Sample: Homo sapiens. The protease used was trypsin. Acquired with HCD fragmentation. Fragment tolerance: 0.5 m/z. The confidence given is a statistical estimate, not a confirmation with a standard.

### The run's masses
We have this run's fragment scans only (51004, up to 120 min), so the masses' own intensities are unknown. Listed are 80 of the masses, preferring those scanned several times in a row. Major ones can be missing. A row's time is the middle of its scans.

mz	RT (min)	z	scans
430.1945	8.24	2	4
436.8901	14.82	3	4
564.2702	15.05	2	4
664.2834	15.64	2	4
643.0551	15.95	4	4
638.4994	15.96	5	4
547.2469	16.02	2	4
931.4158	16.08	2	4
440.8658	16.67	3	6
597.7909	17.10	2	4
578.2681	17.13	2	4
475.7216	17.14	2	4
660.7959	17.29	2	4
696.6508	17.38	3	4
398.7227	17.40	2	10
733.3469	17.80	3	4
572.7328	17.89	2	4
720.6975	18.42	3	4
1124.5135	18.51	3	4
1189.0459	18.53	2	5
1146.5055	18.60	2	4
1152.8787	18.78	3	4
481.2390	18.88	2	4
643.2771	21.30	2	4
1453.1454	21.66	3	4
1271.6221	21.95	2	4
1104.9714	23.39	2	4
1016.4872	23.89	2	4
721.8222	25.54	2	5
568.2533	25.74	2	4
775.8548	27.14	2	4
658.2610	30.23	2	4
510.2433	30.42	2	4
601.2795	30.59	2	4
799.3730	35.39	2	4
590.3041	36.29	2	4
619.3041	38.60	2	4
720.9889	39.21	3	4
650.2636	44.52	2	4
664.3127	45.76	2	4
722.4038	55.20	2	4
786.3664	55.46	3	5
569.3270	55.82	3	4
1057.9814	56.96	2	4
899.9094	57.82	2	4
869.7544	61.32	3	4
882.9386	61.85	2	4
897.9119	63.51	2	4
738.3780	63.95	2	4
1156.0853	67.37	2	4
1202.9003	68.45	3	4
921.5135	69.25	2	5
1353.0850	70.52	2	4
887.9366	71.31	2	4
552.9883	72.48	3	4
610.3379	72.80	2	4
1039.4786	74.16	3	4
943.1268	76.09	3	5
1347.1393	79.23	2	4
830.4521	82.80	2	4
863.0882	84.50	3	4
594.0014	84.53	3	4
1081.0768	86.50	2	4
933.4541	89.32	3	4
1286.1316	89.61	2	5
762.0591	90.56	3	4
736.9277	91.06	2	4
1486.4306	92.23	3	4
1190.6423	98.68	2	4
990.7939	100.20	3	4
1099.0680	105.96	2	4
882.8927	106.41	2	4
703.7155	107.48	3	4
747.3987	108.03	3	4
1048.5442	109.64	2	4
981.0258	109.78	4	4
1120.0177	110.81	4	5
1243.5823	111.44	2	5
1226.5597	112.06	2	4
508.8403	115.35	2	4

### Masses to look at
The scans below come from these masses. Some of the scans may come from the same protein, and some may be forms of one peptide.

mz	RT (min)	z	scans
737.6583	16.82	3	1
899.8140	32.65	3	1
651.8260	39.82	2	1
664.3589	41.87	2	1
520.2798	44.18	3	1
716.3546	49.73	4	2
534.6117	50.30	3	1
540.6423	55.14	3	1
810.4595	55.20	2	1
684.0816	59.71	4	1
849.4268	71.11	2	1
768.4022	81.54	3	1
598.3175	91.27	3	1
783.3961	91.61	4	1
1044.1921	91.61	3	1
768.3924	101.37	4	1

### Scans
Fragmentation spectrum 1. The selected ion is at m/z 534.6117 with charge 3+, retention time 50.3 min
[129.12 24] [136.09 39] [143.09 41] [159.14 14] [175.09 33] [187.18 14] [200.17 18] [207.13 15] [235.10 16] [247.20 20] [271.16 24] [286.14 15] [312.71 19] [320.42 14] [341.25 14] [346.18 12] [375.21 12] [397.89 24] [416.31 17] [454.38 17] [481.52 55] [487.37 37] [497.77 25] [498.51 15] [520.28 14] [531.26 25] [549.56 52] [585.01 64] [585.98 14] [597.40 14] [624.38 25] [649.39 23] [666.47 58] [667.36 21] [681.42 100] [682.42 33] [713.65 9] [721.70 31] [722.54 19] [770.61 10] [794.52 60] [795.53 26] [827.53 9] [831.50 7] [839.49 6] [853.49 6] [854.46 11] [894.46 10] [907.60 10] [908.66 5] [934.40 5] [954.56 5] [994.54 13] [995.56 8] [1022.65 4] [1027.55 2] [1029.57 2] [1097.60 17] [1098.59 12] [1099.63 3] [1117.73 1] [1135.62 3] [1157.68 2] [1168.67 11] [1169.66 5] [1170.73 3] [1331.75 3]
Candidate: AAQYACSLLGHALQR 90%
Marked peaks: {"681.42": "y6", "585.01": "y11(2+)", "794.52": "y7", "666.47": "y12(2+)", "549.56": "y10(2+)", "143.09": "b2", "136.09": "Y immonium", "487.37": "y4", "682.42": "y6 M+1", "175.09": "y1", "795.53": "y7 M+1", "497.77": "y9(2+)", "624.38": "y5", "271.16": "b3", "397.89": "y7(2+)", "312.71": "y5(2+)", "454.38": "y8(2+)", "1097.60": "y10", "416.31": "y3", "286.14": "y2-17", "341.25": "y6(2+)", "994.54": "y9", "1098.59": "y10 M+1", "1168.67": "y11", "907.60": "y8", "995.56": "y9 M+1", "1169.66": "y11 M+1", "908.66": "y8 M+1", "1331.75": "y12"}

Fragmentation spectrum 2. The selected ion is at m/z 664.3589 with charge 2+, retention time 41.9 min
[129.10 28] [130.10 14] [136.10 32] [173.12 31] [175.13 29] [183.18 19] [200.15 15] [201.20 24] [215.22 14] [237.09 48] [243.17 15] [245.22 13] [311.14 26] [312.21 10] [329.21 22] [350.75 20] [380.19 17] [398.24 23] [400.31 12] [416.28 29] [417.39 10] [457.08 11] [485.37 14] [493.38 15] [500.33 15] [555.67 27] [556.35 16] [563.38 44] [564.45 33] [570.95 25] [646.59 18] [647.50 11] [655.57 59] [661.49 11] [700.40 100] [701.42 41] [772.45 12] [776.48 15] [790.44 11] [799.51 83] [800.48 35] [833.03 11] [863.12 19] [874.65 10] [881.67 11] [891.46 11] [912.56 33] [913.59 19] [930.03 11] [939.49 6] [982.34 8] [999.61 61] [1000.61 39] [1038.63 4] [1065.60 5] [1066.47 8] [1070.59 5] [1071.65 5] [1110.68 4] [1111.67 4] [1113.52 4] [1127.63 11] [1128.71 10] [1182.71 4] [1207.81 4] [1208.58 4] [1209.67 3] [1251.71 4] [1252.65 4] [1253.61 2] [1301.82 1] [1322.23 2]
Candidate: EAQSLVHFQLR 99%
Marked peaks: {"700.40": "y5", "799.51": "y6", "999.61": "y8", "655.57": "precursor-18(2+)", "563.38": "y4", "701.42": "y5 M+1", "1000.61": "y8 M+1", "800.48": "y6 M+1", "912.56": "y7", "173.12": "a2", "175.13": "y1", "416.28": "y3 or b4", "311.14": "b3-18", "201.20": "b2", "398.24": "b4-18 or y3-18", "329.21": "b3", "350.75": "y5(2+)", "183.18": "b2-18", "913.59": "y7 M+1", "500.33": "y8(2+)", "400.31": "y6(2+)", "457.08": "y7(2+) or b8(2+)", "1127.63": "y9", "1128.71": "y9 M+1", "1110.68": "y9-17"}

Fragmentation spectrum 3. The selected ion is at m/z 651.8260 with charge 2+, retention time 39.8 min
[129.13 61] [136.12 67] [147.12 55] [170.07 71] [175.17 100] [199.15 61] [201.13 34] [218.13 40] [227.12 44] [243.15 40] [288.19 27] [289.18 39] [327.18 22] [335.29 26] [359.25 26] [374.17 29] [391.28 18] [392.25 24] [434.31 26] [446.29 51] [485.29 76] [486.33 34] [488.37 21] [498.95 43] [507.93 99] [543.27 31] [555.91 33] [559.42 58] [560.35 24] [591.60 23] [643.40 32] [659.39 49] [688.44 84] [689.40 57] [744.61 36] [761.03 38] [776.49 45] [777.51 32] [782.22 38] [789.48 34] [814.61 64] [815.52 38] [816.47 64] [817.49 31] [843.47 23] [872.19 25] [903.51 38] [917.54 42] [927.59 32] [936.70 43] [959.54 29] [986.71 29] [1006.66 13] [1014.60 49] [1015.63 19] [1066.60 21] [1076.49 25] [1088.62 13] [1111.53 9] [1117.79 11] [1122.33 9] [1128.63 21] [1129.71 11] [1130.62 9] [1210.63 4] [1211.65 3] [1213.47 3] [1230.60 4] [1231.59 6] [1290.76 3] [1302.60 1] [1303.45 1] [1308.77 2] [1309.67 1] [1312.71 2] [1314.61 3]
Candidate: ACGGPTQELSALR 90%
Marked peaks: {"175.17": "y1", "507.93": "y9(2+)", "688.44": "y6", "816.47": "y7", "559.42": "y5", "147.12": "a2", "446.29": "y4", "1014.60": "y9", "917.54": "y8", "289.18": "b4", "817.49": "y7 M+1", "288.19": "y2", "359.25": "y3", "560.35": "y5 M+1", "1128.63": "y11", "1015.63": "y9 M+1", "1129.71": "y11 M+1", "1111.53": "b12-17", "1231.59": "y12"}

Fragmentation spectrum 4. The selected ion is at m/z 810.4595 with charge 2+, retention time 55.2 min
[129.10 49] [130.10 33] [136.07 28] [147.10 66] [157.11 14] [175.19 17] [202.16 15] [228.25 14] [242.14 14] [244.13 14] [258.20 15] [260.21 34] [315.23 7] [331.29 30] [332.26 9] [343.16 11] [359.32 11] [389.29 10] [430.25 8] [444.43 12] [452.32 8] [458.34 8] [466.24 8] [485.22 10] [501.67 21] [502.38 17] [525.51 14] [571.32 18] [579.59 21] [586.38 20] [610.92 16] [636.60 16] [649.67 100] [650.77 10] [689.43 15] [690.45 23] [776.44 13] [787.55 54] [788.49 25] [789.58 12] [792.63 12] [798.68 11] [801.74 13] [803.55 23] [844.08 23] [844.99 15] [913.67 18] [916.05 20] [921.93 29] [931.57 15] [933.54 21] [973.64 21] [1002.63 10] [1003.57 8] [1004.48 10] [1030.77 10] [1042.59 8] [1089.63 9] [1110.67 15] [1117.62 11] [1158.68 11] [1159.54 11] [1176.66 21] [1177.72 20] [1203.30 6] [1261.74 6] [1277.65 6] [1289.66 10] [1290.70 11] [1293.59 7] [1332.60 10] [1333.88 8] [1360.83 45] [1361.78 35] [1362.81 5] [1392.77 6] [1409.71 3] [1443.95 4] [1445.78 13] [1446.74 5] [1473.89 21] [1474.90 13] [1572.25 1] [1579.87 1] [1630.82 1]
Candidate: ARDTFVLQASSLAIK 99%
Marked peaks: {"147.10": "y1", "129.10": "y1-18", "1360.83": "b13", "1361.78": "b13 M+1", "260.21": "y2", "331.29": "y3", "803.55": "b7", "690.45": "b6", "1473.89": "b14", "1176.66": "b11 or y11", "913.67": "y9-17 or b8-18", "689.43": "y7", "931.57": "b8", "228.25": "b2", "801.74": "precursor-18(2+)", "1474.90": "b14 M+1", "444.43": "y4 or b4", "343.16": "b3", "1159.54": "b11-17", "1158.68": "b11-18", "1289.66": "b12", "1002.63": "b9", "1089.63": "b10", "315.23": "a3", "1261.74": "a12", "1392.77": "y13"}

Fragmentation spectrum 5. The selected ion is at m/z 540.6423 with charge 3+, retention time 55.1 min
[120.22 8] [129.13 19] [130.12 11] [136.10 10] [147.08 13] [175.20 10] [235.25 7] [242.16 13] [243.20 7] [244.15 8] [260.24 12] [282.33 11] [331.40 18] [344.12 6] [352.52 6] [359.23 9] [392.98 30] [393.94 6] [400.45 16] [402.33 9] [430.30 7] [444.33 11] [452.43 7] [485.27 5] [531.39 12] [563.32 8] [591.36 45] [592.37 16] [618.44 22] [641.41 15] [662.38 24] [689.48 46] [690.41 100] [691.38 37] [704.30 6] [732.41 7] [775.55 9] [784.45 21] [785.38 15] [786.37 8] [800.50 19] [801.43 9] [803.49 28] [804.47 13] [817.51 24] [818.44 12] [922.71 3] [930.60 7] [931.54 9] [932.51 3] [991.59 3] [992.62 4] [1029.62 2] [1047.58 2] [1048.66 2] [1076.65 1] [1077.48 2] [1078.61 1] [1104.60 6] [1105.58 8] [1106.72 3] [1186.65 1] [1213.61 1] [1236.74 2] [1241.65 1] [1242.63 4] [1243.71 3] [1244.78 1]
The same neutral mass as scan 4, in a different charge state and at about the same time. The peaks in common include that scan's b6, b7, b8, y1, y2, y3 and y7.
Candidate: ARDTFVLQASSLAIK 99%
Marked peaks: {"690.41": "b6", "689.48": "y7", "591.36": "b5", "691.38": "b6 M+1", "803.49": "b7", "817.51": "y8", "662.38": "a6", "618.44": "y6", "129.13": "y1-18", "800.50": "y8-17", "331.40": "y3", "592.37": "b5 M+1", "400.45": "y8-18(2+)", "147.08": "y1", "804.47": "b7 M+1", "242.16": "y2-18", "531.39": "y5", "260.24": "y2", "818.44": "y8 M+1", "444.33": "y4", "801.43": "y8-17 M+1", "402.33": "b7(2+)", "931.54": "b8", "563.32": "a5", "120.22": "F immonium", "930.60": "y9", "932.51": "b8 M+1", "1029.62": "y10"}

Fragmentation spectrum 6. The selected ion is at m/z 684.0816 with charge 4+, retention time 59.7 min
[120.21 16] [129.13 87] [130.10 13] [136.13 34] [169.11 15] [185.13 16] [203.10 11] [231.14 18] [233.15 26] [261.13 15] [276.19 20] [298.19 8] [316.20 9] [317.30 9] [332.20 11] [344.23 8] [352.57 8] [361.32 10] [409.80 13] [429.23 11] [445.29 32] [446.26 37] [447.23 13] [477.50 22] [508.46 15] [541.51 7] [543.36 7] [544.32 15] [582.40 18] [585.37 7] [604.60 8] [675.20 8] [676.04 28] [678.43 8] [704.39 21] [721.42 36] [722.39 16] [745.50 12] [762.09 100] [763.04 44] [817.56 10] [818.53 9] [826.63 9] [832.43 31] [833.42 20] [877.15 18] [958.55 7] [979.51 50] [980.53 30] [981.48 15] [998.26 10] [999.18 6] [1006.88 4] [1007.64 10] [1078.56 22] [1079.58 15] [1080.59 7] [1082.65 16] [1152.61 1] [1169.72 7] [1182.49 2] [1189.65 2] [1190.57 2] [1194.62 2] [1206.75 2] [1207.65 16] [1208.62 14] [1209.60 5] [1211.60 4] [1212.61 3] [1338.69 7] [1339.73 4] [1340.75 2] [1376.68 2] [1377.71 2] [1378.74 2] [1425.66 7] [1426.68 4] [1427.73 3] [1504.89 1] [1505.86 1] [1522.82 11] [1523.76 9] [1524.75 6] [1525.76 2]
Candidate: FKPAYNPYTEPSMEVFSYHQGLK 99%
Marked peaks: {"762.09": "y13(2+)", "129.13": "y1-18", "979.51": "y8", "721.42": "b6", "136.13": "Y immonium", "445.29": "y4", "832.43": "y7", "980.53": "y8 M+1", "1078.56": "y9", "704.39": "b6-17 or y12-18(2+)", "833.42": "y7 M+1", "276.19": "b2", "877.15": "y15(2+)", "582.40": "y5", "1082.65": "b9", "1207.65": "y10", "722.39": "b6 M+1", "1079.58": "y9 M+1", "508.46": "y13(3+)", "1208.62": "y10 M+1", "409.80": "b7(2+)", "745.50": "y6", "1522.82": "y13", "361.32": "b6(2+)", "817.56": "y14-18(2+)", "826.63": "y14(2+)", "1523.76": "y13 M+1", "604.60": "y10(2+)", "958.55": "y16(2+)", "1338.69": "y11", "1425.66": "y12", "1006.88": "y17(2+)", "1211.60": "b10", "1426.68": "y12 M+1", "1339.73": "y11 M+1", "1212.61": "b10 M+1", "1190.57": "y10-17", "1189.65": "y10-18", "1377.71": "b12-18", "1194.62": "b10-17"}

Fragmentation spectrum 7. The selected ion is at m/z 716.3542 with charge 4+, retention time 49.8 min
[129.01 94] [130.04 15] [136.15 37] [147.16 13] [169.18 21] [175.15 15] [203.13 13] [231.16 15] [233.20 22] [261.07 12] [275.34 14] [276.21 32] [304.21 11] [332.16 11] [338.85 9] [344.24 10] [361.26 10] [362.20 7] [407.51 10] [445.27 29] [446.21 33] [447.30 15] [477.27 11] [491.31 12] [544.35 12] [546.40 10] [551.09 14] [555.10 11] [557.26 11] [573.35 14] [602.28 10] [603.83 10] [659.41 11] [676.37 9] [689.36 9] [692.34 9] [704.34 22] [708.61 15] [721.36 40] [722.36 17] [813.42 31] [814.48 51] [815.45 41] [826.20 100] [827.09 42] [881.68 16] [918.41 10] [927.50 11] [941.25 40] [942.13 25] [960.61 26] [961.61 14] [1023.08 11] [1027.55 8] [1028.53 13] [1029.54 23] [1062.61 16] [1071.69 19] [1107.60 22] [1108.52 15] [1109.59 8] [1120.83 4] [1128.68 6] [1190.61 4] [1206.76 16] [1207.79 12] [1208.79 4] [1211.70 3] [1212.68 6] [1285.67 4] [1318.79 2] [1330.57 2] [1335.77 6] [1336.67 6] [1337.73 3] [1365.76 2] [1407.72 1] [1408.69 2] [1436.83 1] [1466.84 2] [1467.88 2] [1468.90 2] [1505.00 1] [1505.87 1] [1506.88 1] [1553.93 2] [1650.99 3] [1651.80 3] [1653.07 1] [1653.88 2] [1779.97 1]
Candidate: FKPAYNPYTEPSMEVFSYHQGLKK at M+1 75%
Marked peaks: {"826.20": "y14(2+)", "941.25": "y16(2+)", "721.36": "b6", "136.15": "Y immonium", "276.21": "b2", "445.27": "y4", "960.61": "y8", "704.34": "b6-17", "1107.60": "y9", "722.36": "b6 M+1", "881.68": "y15-18(2+)", "1206.76": "y10", "1108.52": "y9 M+1", "961.61": "y8 M+1", "551.09": "y14(3+)", "573.35": "y5", "275.34": "y2", "147.16": "y1", "491.31": "b8(2+)", "1207.79": "y10 M+1", "304.21": "b5(2+)", "603.83": "y10(2+)", "361.26": "b6(2+)", "689.36": "b12-18(2+)", "1335.77": "y11", "1336.67": "y11 M+1", "1211.70": "b10", "1651.80": "y14 M+1", "1650.99": "y14", "1553.93": "y13", "1467.88": "y12 M+1", "1466.84": "y12", "1779.97": "y15"}

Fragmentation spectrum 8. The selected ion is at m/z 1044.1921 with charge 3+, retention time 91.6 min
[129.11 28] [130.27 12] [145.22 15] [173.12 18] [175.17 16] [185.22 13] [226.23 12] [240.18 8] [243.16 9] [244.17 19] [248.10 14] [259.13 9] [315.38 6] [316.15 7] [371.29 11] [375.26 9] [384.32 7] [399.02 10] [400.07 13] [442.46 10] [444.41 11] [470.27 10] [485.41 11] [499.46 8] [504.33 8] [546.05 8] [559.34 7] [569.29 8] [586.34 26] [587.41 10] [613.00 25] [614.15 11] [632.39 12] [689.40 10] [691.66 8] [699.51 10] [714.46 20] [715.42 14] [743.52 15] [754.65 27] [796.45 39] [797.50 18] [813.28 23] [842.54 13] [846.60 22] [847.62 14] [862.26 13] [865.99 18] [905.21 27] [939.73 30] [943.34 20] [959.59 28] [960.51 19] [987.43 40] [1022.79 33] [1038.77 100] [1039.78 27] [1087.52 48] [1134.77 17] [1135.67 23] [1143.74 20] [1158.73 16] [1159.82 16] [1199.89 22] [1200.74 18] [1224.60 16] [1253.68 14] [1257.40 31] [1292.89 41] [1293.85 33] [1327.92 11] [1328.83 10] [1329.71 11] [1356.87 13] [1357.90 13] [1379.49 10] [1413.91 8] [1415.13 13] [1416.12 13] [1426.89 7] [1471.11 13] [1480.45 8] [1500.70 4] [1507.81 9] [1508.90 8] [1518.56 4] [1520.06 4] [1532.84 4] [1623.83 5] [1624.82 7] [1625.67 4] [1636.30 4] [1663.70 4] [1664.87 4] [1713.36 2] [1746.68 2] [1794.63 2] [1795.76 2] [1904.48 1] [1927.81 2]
Candidate: TAMDKADELYDRVDGLLHQLTLQSNQR 99%
Marked peaks: {"1087.52": "y9", "1292.89": "y22(2+)", "796.45": "b21(3+)", "1022.79": "b18(2+)", "1257.40": "y21(2+)", "939.73": "y16(2+)", "959.59": "y8", "754.65": "y13(2+)", "905.21": "y23(3+)", "613.00": "y10(2+)", "846.60": "y7", "1199.89": "y20(2+)", "943.34": "y24(3+)", "960.51": "y8 M+1", "173.12": "b2", "175.17": "y1", "1224.60": "y10", "145.22": "a2", "1253.68": "b11", "847.62": "y7 M+1", "1415.13": "b25(2+)", "862.26": "b8 or y22(3+)", "1356.87": "y23(2+)", "632.39": "y5", "1507.81": "y13", "504.33": "y4", "1508.90": "y13 M+1", "1623.83": "b14", "1664.87": "b15-17 M+1", "1663.70": "b15-17"}

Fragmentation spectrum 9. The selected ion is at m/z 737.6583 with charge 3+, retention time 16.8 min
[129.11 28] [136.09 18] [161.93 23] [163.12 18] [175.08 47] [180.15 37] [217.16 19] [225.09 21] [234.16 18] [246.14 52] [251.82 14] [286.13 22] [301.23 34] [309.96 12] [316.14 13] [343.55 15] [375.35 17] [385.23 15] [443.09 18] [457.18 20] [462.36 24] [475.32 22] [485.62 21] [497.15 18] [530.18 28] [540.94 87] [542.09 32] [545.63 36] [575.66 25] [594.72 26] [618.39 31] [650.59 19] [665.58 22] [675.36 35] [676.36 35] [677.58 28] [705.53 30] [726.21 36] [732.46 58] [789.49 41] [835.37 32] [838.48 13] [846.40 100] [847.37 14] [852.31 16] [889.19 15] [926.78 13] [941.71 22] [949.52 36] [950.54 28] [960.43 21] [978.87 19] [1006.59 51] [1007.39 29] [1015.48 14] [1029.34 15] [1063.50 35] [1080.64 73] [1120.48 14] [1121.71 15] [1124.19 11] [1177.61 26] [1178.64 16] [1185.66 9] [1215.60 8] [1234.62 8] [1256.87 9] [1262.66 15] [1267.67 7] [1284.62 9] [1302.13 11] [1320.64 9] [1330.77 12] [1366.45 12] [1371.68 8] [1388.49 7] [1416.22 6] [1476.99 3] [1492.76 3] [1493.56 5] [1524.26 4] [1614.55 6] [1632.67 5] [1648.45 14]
Candidate: HYSSSRSGGGGGGGGCGGGGGVSSLR at M+1 90%
Marked peaks: {"846.40": "y10", "732.46": "y8", "1006.59": "y12", "175.08": "y1", "789.49": "y9", "545.63": "b12(2+)", "949.52": "y11", "1063.50": "y13", "675.36": "y7", "301.23": "b2", "618.39": "y6", "1177.61": "y15", "462.36": "y4", "475.32": "b4 or y11(2+)", "457.18": "b4-18", "136.09": "Y immonium", "375.35": "y3", "1178.64": "y15 M+1", "847.37": "y10 M+1", "1120.48": "y14", "1015.48": "b11-18", "309.96": "y6(2+)", "1234.62": "y16", "1632.67": "b21-17", "1492.76": "y20"}

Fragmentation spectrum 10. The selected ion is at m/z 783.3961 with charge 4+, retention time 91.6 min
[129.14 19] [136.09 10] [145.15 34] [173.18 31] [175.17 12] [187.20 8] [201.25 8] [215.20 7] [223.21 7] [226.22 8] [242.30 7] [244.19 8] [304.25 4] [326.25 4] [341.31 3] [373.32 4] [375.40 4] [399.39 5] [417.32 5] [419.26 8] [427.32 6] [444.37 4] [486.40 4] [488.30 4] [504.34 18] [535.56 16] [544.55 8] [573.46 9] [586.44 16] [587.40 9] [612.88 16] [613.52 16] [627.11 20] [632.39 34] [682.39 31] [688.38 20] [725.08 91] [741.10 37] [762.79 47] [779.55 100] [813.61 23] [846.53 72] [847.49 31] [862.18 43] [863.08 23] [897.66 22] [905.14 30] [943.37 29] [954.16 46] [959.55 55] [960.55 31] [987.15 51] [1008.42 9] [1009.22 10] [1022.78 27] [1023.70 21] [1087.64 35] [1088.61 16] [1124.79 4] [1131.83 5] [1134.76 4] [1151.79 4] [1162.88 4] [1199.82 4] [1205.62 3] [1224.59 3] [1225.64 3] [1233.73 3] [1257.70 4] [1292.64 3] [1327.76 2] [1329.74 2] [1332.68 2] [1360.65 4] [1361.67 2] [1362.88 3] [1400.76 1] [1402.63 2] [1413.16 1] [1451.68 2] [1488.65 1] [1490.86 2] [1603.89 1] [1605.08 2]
Same neutral mass as scan 8, at another charge and at about the same time. The peaks in common include scan 8's y8, y9, y10, y10(2+), y20(2+), y22(2+), y23(3+) and y24(3+).
Candidate: TAMDKADELYDRVDGLLHQLTLQSNQR 99%
Marked peaks: {"725.08": "b19(3+)", "846.53": "y7", "959.55": "y8", "987.15": "y25(3+)", "762.79": "b20(3+)", "954.16": "b17(2+)", "1087.64": "y9", "145.15": "a2", "632.39": "y5", "682.39": "b18(3+)", "847.49": "y7 M+1", "960.55": "y8 M+1", "173.18": "b2", "905.14": "y23(3+)", "943.37": "y24(3+)", "1022.78": "b18(2+)", "897.66": "b16(2+)", "627.11": "y16(3+) or b11(2+)", "504.34": "y4", "612.88": "y10(2+)", "1088.61": "y9 M+1", "175.17": "y1", "136.09": "Y immonium", "544.55": "y9(2+)", "419.26": "b4", "417.32": "y3", "304.25": "b3", "488.30": "b9(2+)", "1199.82": "y20(2+)", "373.32": "y6(2+)", "1224.59": "y10", "1292.64": "y22(2+)"}

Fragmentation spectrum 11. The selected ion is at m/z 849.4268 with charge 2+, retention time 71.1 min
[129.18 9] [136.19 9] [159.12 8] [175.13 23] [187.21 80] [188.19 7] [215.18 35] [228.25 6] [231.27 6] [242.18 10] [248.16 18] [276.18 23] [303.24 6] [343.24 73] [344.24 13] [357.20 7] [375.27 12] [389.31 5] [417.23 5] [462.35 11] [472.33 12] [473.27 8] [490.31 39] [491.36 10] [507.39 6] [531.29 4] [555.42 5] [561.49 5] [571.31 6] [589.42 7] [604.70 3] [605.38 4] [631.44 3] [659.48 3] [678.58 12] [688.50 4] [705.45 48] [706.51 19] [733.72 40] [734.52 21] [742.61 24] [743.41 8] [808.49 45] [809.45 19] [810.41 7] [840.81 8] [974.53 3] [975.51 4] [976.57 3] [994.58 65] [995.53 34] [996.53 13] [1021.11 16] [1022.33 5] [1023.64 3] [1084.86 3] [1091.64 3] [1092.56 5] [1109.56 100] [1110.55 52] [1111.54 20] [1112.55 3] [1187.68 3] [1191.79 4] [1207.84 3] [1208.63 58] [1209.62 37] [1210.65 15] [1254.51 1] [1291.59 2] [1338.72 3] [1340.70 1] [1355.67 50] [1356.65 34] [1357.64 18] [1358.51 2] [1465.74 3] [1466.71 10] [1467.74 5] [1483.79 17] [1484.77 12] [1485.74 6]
Candidate: TIQFVDWCPTGFKVG 90%
Marked peaks: {"1109.56": "y10", "187.21": "a2", "343.24": "b3", "994.58": "y9", "1208.63": "y11", "1110.55": "y10 M+1", "1355.67": "y12", "705.45": "y7", "808.49": "y8", "490.31": "b4", "1209.62": "y11 M+1", "215.18": "b2", "995.53": "y9 M+1", "1356.65": "y12 M+1", "742.61": "y13(2+)", "175.13": "y2", "809.45": "y8 M+1", "706.51": "y7 M+1", "1483.79": "y13", "1484.77": "y13 M+1", "678.58": "y12(2+)", "472.33": "b4-18", "462.35": "a4", "1466.71": "y13-17", "491.36": "b4 M+1", "159.12": "W immonium", "589.42": "b5", "303.24": "y3", "571.31": "b5-18", "507.39": "y5", "1467.74": "y13-17 M+1", "555.42": "y10(2+)", "1092.56": "y10-17", "561.49": "a5", "688.50": "y7-17", "975.51": "b8-18", "1465.74": "y13-18", "1091.64": "y10-18", "1338.72": "y12-17"}

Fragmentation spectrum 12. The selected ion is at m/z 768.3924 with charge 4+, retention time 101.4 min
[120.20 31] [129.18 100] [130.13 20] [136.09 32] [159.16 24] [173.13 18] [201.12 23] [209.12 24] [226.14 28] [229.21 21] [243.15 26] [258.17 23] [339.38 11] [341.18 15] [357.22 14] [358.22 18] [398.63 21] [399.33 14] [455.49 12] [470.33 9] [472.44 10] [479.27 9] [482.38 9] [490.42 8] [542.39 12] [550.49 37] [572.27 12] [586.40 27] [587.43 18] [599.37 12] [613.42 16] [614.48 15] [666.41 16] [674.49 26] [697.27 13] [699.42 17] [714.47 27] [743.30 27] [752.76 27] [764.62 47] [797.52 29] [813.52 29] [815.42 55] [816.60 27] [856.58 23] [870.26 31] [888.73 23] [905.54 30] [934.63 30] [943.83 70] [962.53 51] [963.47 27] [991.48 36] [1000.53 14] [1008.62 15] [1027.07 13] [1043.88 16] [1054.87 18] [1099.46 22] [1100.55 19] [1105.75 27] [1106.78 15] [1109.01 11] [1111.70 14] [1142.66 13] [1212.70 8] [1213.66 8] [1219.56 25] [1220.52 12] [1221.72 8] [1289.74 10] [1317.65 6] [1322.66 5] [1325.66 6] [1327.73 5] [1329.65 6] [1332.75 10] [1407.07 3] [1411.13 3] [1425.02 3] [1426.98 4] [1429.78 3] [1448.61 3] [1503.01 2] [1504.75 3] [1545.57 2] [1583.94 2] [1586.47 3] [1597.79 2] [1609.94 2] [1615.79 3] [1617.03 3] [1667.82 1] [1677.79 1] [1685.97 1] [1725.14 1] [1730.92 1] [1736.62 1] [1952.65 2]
Candidate: NKDFQEVTLEKEGQVLLHFAMAYGFR 99%
Marked peaks: {"943.83": "y24(3+)", "815.42": "y7", "962.53": "y8 or b8", "550.49": "y9(2+)", "136.09": "Y immonium", "870.26": "y15(2+)", "120.20": "F immonium", "905.54": "y23(3+)", "813.52": "y21(3+)", "797.52": "y7-18", "226.14": "b2-17", "1105.75": "y19(2+)", "816.60": "y7 M+1", "243.15": "b2", "1219.56": "y21(2+)", "1099.46": "y9", "1100.55": "y9 M+1", "358.22": "b3", "1054.87": "y18(2+) or b18(2+)", "613.42": "y5", "341.18": "b3-17", "542.39": "y4", "1332.75": "b11", "1212.70": "y10", "1325.66": "y11", "1448.61": "b25(2+)", "1425.02": "y12", "1609.94": "y14"}

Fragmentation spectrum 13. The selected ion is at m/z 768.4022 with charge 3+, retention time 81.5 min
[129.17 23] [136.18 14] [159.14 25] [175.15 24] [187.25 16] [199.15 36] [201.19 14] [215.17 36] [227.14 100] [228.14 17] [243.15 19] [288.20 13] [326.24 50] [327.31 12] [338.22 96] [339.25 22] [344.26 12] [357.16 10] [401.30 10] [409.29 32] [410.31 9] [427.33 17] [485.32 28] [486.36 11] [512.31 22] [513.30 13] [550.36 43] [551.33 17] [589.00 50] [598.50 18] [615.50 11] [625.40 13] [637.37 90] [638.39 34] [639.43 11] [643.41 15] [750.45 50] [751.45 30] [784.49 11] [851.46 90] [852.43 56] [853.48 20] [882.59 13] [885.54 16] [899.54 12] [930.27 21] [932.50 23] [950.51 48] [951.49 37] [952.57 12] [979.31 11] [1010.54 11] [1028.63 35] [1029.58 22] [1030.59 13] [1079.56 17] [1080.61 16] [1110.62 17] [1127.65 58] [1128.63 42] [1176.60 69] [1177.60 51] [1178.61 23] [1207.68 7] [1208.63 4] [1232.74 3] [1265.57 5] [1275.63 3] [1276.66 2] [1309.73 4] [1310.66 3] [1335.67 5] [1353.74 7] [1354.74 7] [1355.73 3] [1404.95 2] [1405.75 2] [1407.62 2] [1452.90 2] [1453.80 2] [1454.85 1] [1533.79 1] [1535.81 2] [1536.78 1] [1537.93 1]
Candidate: ELTWLKQEVPEVTLSPDYR 99%
Marked peaks: {"227.14": "y3(2+)", "338.22": "y2", "637.37": "y5", "851.46": "y7", "1176.60": "y10", "1127.65": "b9", "852.43": "y7 M+1", "1177.60": "y10 M+1", "750.45": "y6", "326.24": "b3-18", "589.00": "y10(2+)", "950.51": "y8", "550.36": "y4", "1128.63": "b9 M+1", "951.49": "y8 M+1", "215.17": "a2", "1028.63": "b8", "751.45": "y6 M+1", "159.14": "W immonium", "175.15": "y1", "932.50": "y8-18", "512.31": "b4-18", "1029.58": "b8 M+1", "243.15": "b2", "1110.62": "b9-17", "1079.56": "y9", "551.33": "y4 M+1", "643.41": "b5", "136.18": "Y immonium", "625.40": "b5-18", "882.59": "b7-17", "899.54": "b7", "344.26": "b3", "1010.54": "b8-18", "1354.74": "b11 M+1", "1353.74": "b11", "1207.68": "b10-17", "1335.67": "b11-18", "1208.63": "b10-17 M+1", "1275.63": "y11", "1452.90": "b12", "1276.66": "y11 M+1", "1535.81": "b13-18", "1453.80": "b12 M+1", "1536.78": "b13-18 M+1"}

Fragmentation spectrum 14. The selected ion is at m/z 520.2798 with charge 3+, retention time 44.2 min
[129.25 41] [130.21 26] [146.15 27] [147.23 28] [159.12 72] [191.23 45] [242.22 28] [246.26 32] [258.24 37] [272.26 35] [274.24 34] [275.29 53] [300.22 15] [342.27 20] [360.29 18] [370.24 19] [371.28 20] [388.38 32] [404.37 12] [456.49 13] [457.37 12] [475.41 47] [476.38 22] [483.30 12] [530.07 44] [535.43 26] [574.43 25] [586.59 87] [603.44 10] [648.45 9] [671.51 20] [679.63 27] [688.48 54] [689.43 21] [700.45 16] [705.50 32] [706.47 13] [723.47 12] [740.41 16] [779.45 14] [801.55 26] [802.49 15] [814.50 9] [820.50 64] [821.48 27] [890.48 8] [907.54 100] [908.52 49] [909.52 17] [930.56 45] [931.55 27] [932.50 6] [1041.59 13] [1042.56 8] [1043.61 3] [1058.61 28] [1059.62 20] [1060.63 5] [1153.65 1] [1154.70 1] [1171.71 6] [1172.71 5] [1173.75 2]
Candidate: EKEHTNLMSTLKK 95%
Marked peaks: {"586.59": "b10(2+)", "820.50": "y7", "275.29": "y2", "129.25": "y1-18", "258.24": "b2", "274.24": "y7(3+)", "388.38": "y3", "147.23": "y1", "821.48": "y7 M+1", "371.28": "y3-17", "370.24": "b6(2+) or b3-17", "483.30": "b8-18(2+)", "1171.71": "b10", "1153.65": "b10-18"}

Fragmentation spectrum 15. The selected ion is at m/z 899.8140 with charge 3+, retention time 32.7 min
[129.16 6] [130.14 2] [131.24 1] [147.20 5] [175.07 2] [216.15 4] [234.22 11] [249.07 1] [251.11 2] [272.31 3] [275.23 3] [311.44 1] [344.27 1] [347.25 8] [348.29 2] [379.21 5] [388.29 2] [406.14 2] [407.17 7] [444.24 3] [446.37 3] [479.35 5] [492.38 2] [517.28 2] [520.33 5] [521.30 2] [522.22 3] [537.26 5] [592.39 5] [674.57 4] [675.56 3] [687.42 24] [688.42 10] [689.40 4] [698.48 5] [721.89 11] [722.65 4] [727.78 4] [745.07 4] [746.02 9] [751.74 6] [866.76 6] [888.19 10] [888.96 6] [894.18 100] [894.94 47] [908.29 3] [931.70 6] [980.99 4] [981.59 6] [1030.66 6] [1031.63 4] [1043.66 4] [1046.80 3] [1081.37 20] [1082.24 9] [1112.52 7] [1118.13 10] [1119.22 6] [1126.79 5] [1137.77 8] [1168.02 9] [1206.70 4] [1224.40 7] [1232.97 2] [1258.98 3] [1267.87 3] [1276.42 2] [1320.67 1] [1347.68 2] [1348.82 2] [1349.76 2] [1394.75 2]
Candidate: QGTHITVVSHSRPVGHCLEAAAVLSK 90%
Marked peaks: {"894.18": "precursor-18(3+)", "687.42": "y20(3+)", "1081.37": "y21(2+)", "234.22": "y2", "721.89": "b21-18(3+)", "888.19": "y17(2+)", "1137.77": "y22(2+)", "347.25": "y3", "407.17": "b4-17", "129.16": "y1-18", "931.70": "y18(2+)", "1030.66": "y20(2+)", "147.20": "y1", "1126.79": "b22(2+)", "537.26": "b5", "520.33": "b5-17", "980.99": "y19(2+)", "216.15": "y2-18", "446.37": "y4", "1394.75": "y14", "517.28": "y5", "406.14": "b4-18"}

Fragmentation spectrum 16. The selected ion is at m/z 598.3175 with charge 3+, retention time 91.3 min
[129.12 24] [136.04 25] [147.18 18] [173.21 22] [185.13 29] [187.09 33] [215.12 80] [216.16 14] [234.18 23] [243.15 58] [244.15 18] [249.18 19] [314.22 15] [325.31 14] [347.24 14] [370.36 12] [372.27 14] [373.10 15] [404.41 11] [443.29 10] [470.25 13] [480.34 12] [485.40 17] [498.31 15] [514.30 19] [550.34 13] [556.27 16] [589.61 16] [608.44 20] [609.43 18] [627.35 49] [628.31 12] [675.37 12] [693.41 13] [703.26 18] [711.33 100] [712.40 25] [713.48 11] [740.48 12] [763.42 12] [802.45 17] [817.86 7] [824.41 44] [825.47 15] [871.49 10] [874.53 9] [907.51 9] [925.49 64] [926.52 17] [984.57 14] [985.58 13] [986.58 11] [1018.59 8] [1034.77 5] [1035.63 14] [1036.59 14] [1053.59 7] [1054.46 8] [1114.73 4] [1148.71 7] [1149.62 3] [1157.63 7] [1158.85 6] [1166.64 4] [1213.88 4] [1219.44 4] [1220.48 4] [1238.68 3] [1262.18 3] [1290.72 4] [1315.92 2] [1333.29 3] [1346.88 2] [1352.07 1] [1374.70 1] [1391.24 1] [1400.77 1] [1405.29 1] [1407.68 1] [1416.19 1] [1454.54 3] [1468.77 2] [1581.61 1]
Candidate: LEELAALQTLCSSSISK 90%
Marked peaks: {"711.33": "y7", "215.12": "a2", "925.49": "y9", "243.15": "b2", "627.35": "b6", "824.41": "y8", "187.09": "b3(2+)", "712.40": "y7 M+1", "129.12": "y1-18", "234.18": "y2", "608.44": "y6", "147.18": "y1", "926.52": "y9 M+1", "485.40": "b9(2+) or b4", "556.27": "b5", "825.47": "y8 M+1", "314.22": "b6(2+)", "372.27": "b3", "347.24": "y3", "693.41": "y7-18", "740.48": "b7", "628.31": "b6 M+1", "907.51": "y9-18", "1053.59": "y10", "1157.63": "a11", "1148.71": "y11-18", "1166.64": "y11", "1290.72": "y13-18"}

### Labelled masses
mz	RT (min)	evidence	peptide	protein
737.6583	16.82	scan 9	HYSSSRSGGGGGGGGCGGGGGVSSLR at M+1	KRT10 (or a close relative), a contaminant
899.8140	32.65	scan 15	QGTHITVVSHSRPVGHCLEAAAVLSK	PDHB
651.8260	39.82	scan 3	ACGGPTQELSALR	PLEKHG4
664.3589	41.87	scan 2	EAQSLVHFQLR	PLEKHG4
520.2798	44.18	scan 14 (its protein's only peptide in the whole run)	EKEHTNLMSTLKK	CLUL1 (rests on one peptide)
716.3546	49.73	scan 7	FKPAYNPYTEPSMEVFSYHQGLKK at M+1 (uncertain)	FARSA, if the peptide is right
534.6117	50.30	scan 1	AAQYACSLLGHALQR	PEX11B
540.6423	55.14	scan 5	ARDTFVLQASSLAIK	PLEKHG4
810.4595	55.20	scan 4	ARDTFVLQASSLAIK	PLEKHG4
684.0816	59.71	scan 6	FKPAYNPYTEPSMEVFSYHQGLK	FARSA
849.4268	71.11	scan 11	TIQFVDWCPTGFKVG	TUBA1A (or a close relative)
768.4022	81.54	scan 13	ELTWLKQEVPEVTLSPDYR	PLEKHG4
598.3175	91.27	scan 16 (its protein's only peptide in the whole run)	LEELAALQTLCSSSISK	TMEM120B (rests on one peptide)
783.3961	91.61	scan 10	TAMDKADELYDRVDGLLHQLTLQSNQR	PLEKHG4
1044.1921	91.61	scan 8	TAMDKADELYDRVDGLLHQLTLQSNQR	PLEKHG4
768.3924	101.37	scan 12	NKDFQEVTLEKEGQVLLHFAMAYGFR	CIAO3

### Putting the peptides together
- Scans 2, 3, 4, 5, 8, 10 and 13: 5 peptides of Puratrophin-1 (PLEKHG4, Q58EX7). These scans cover residues 400-445, 880-903 and 1001-1015 of its 1191 residues.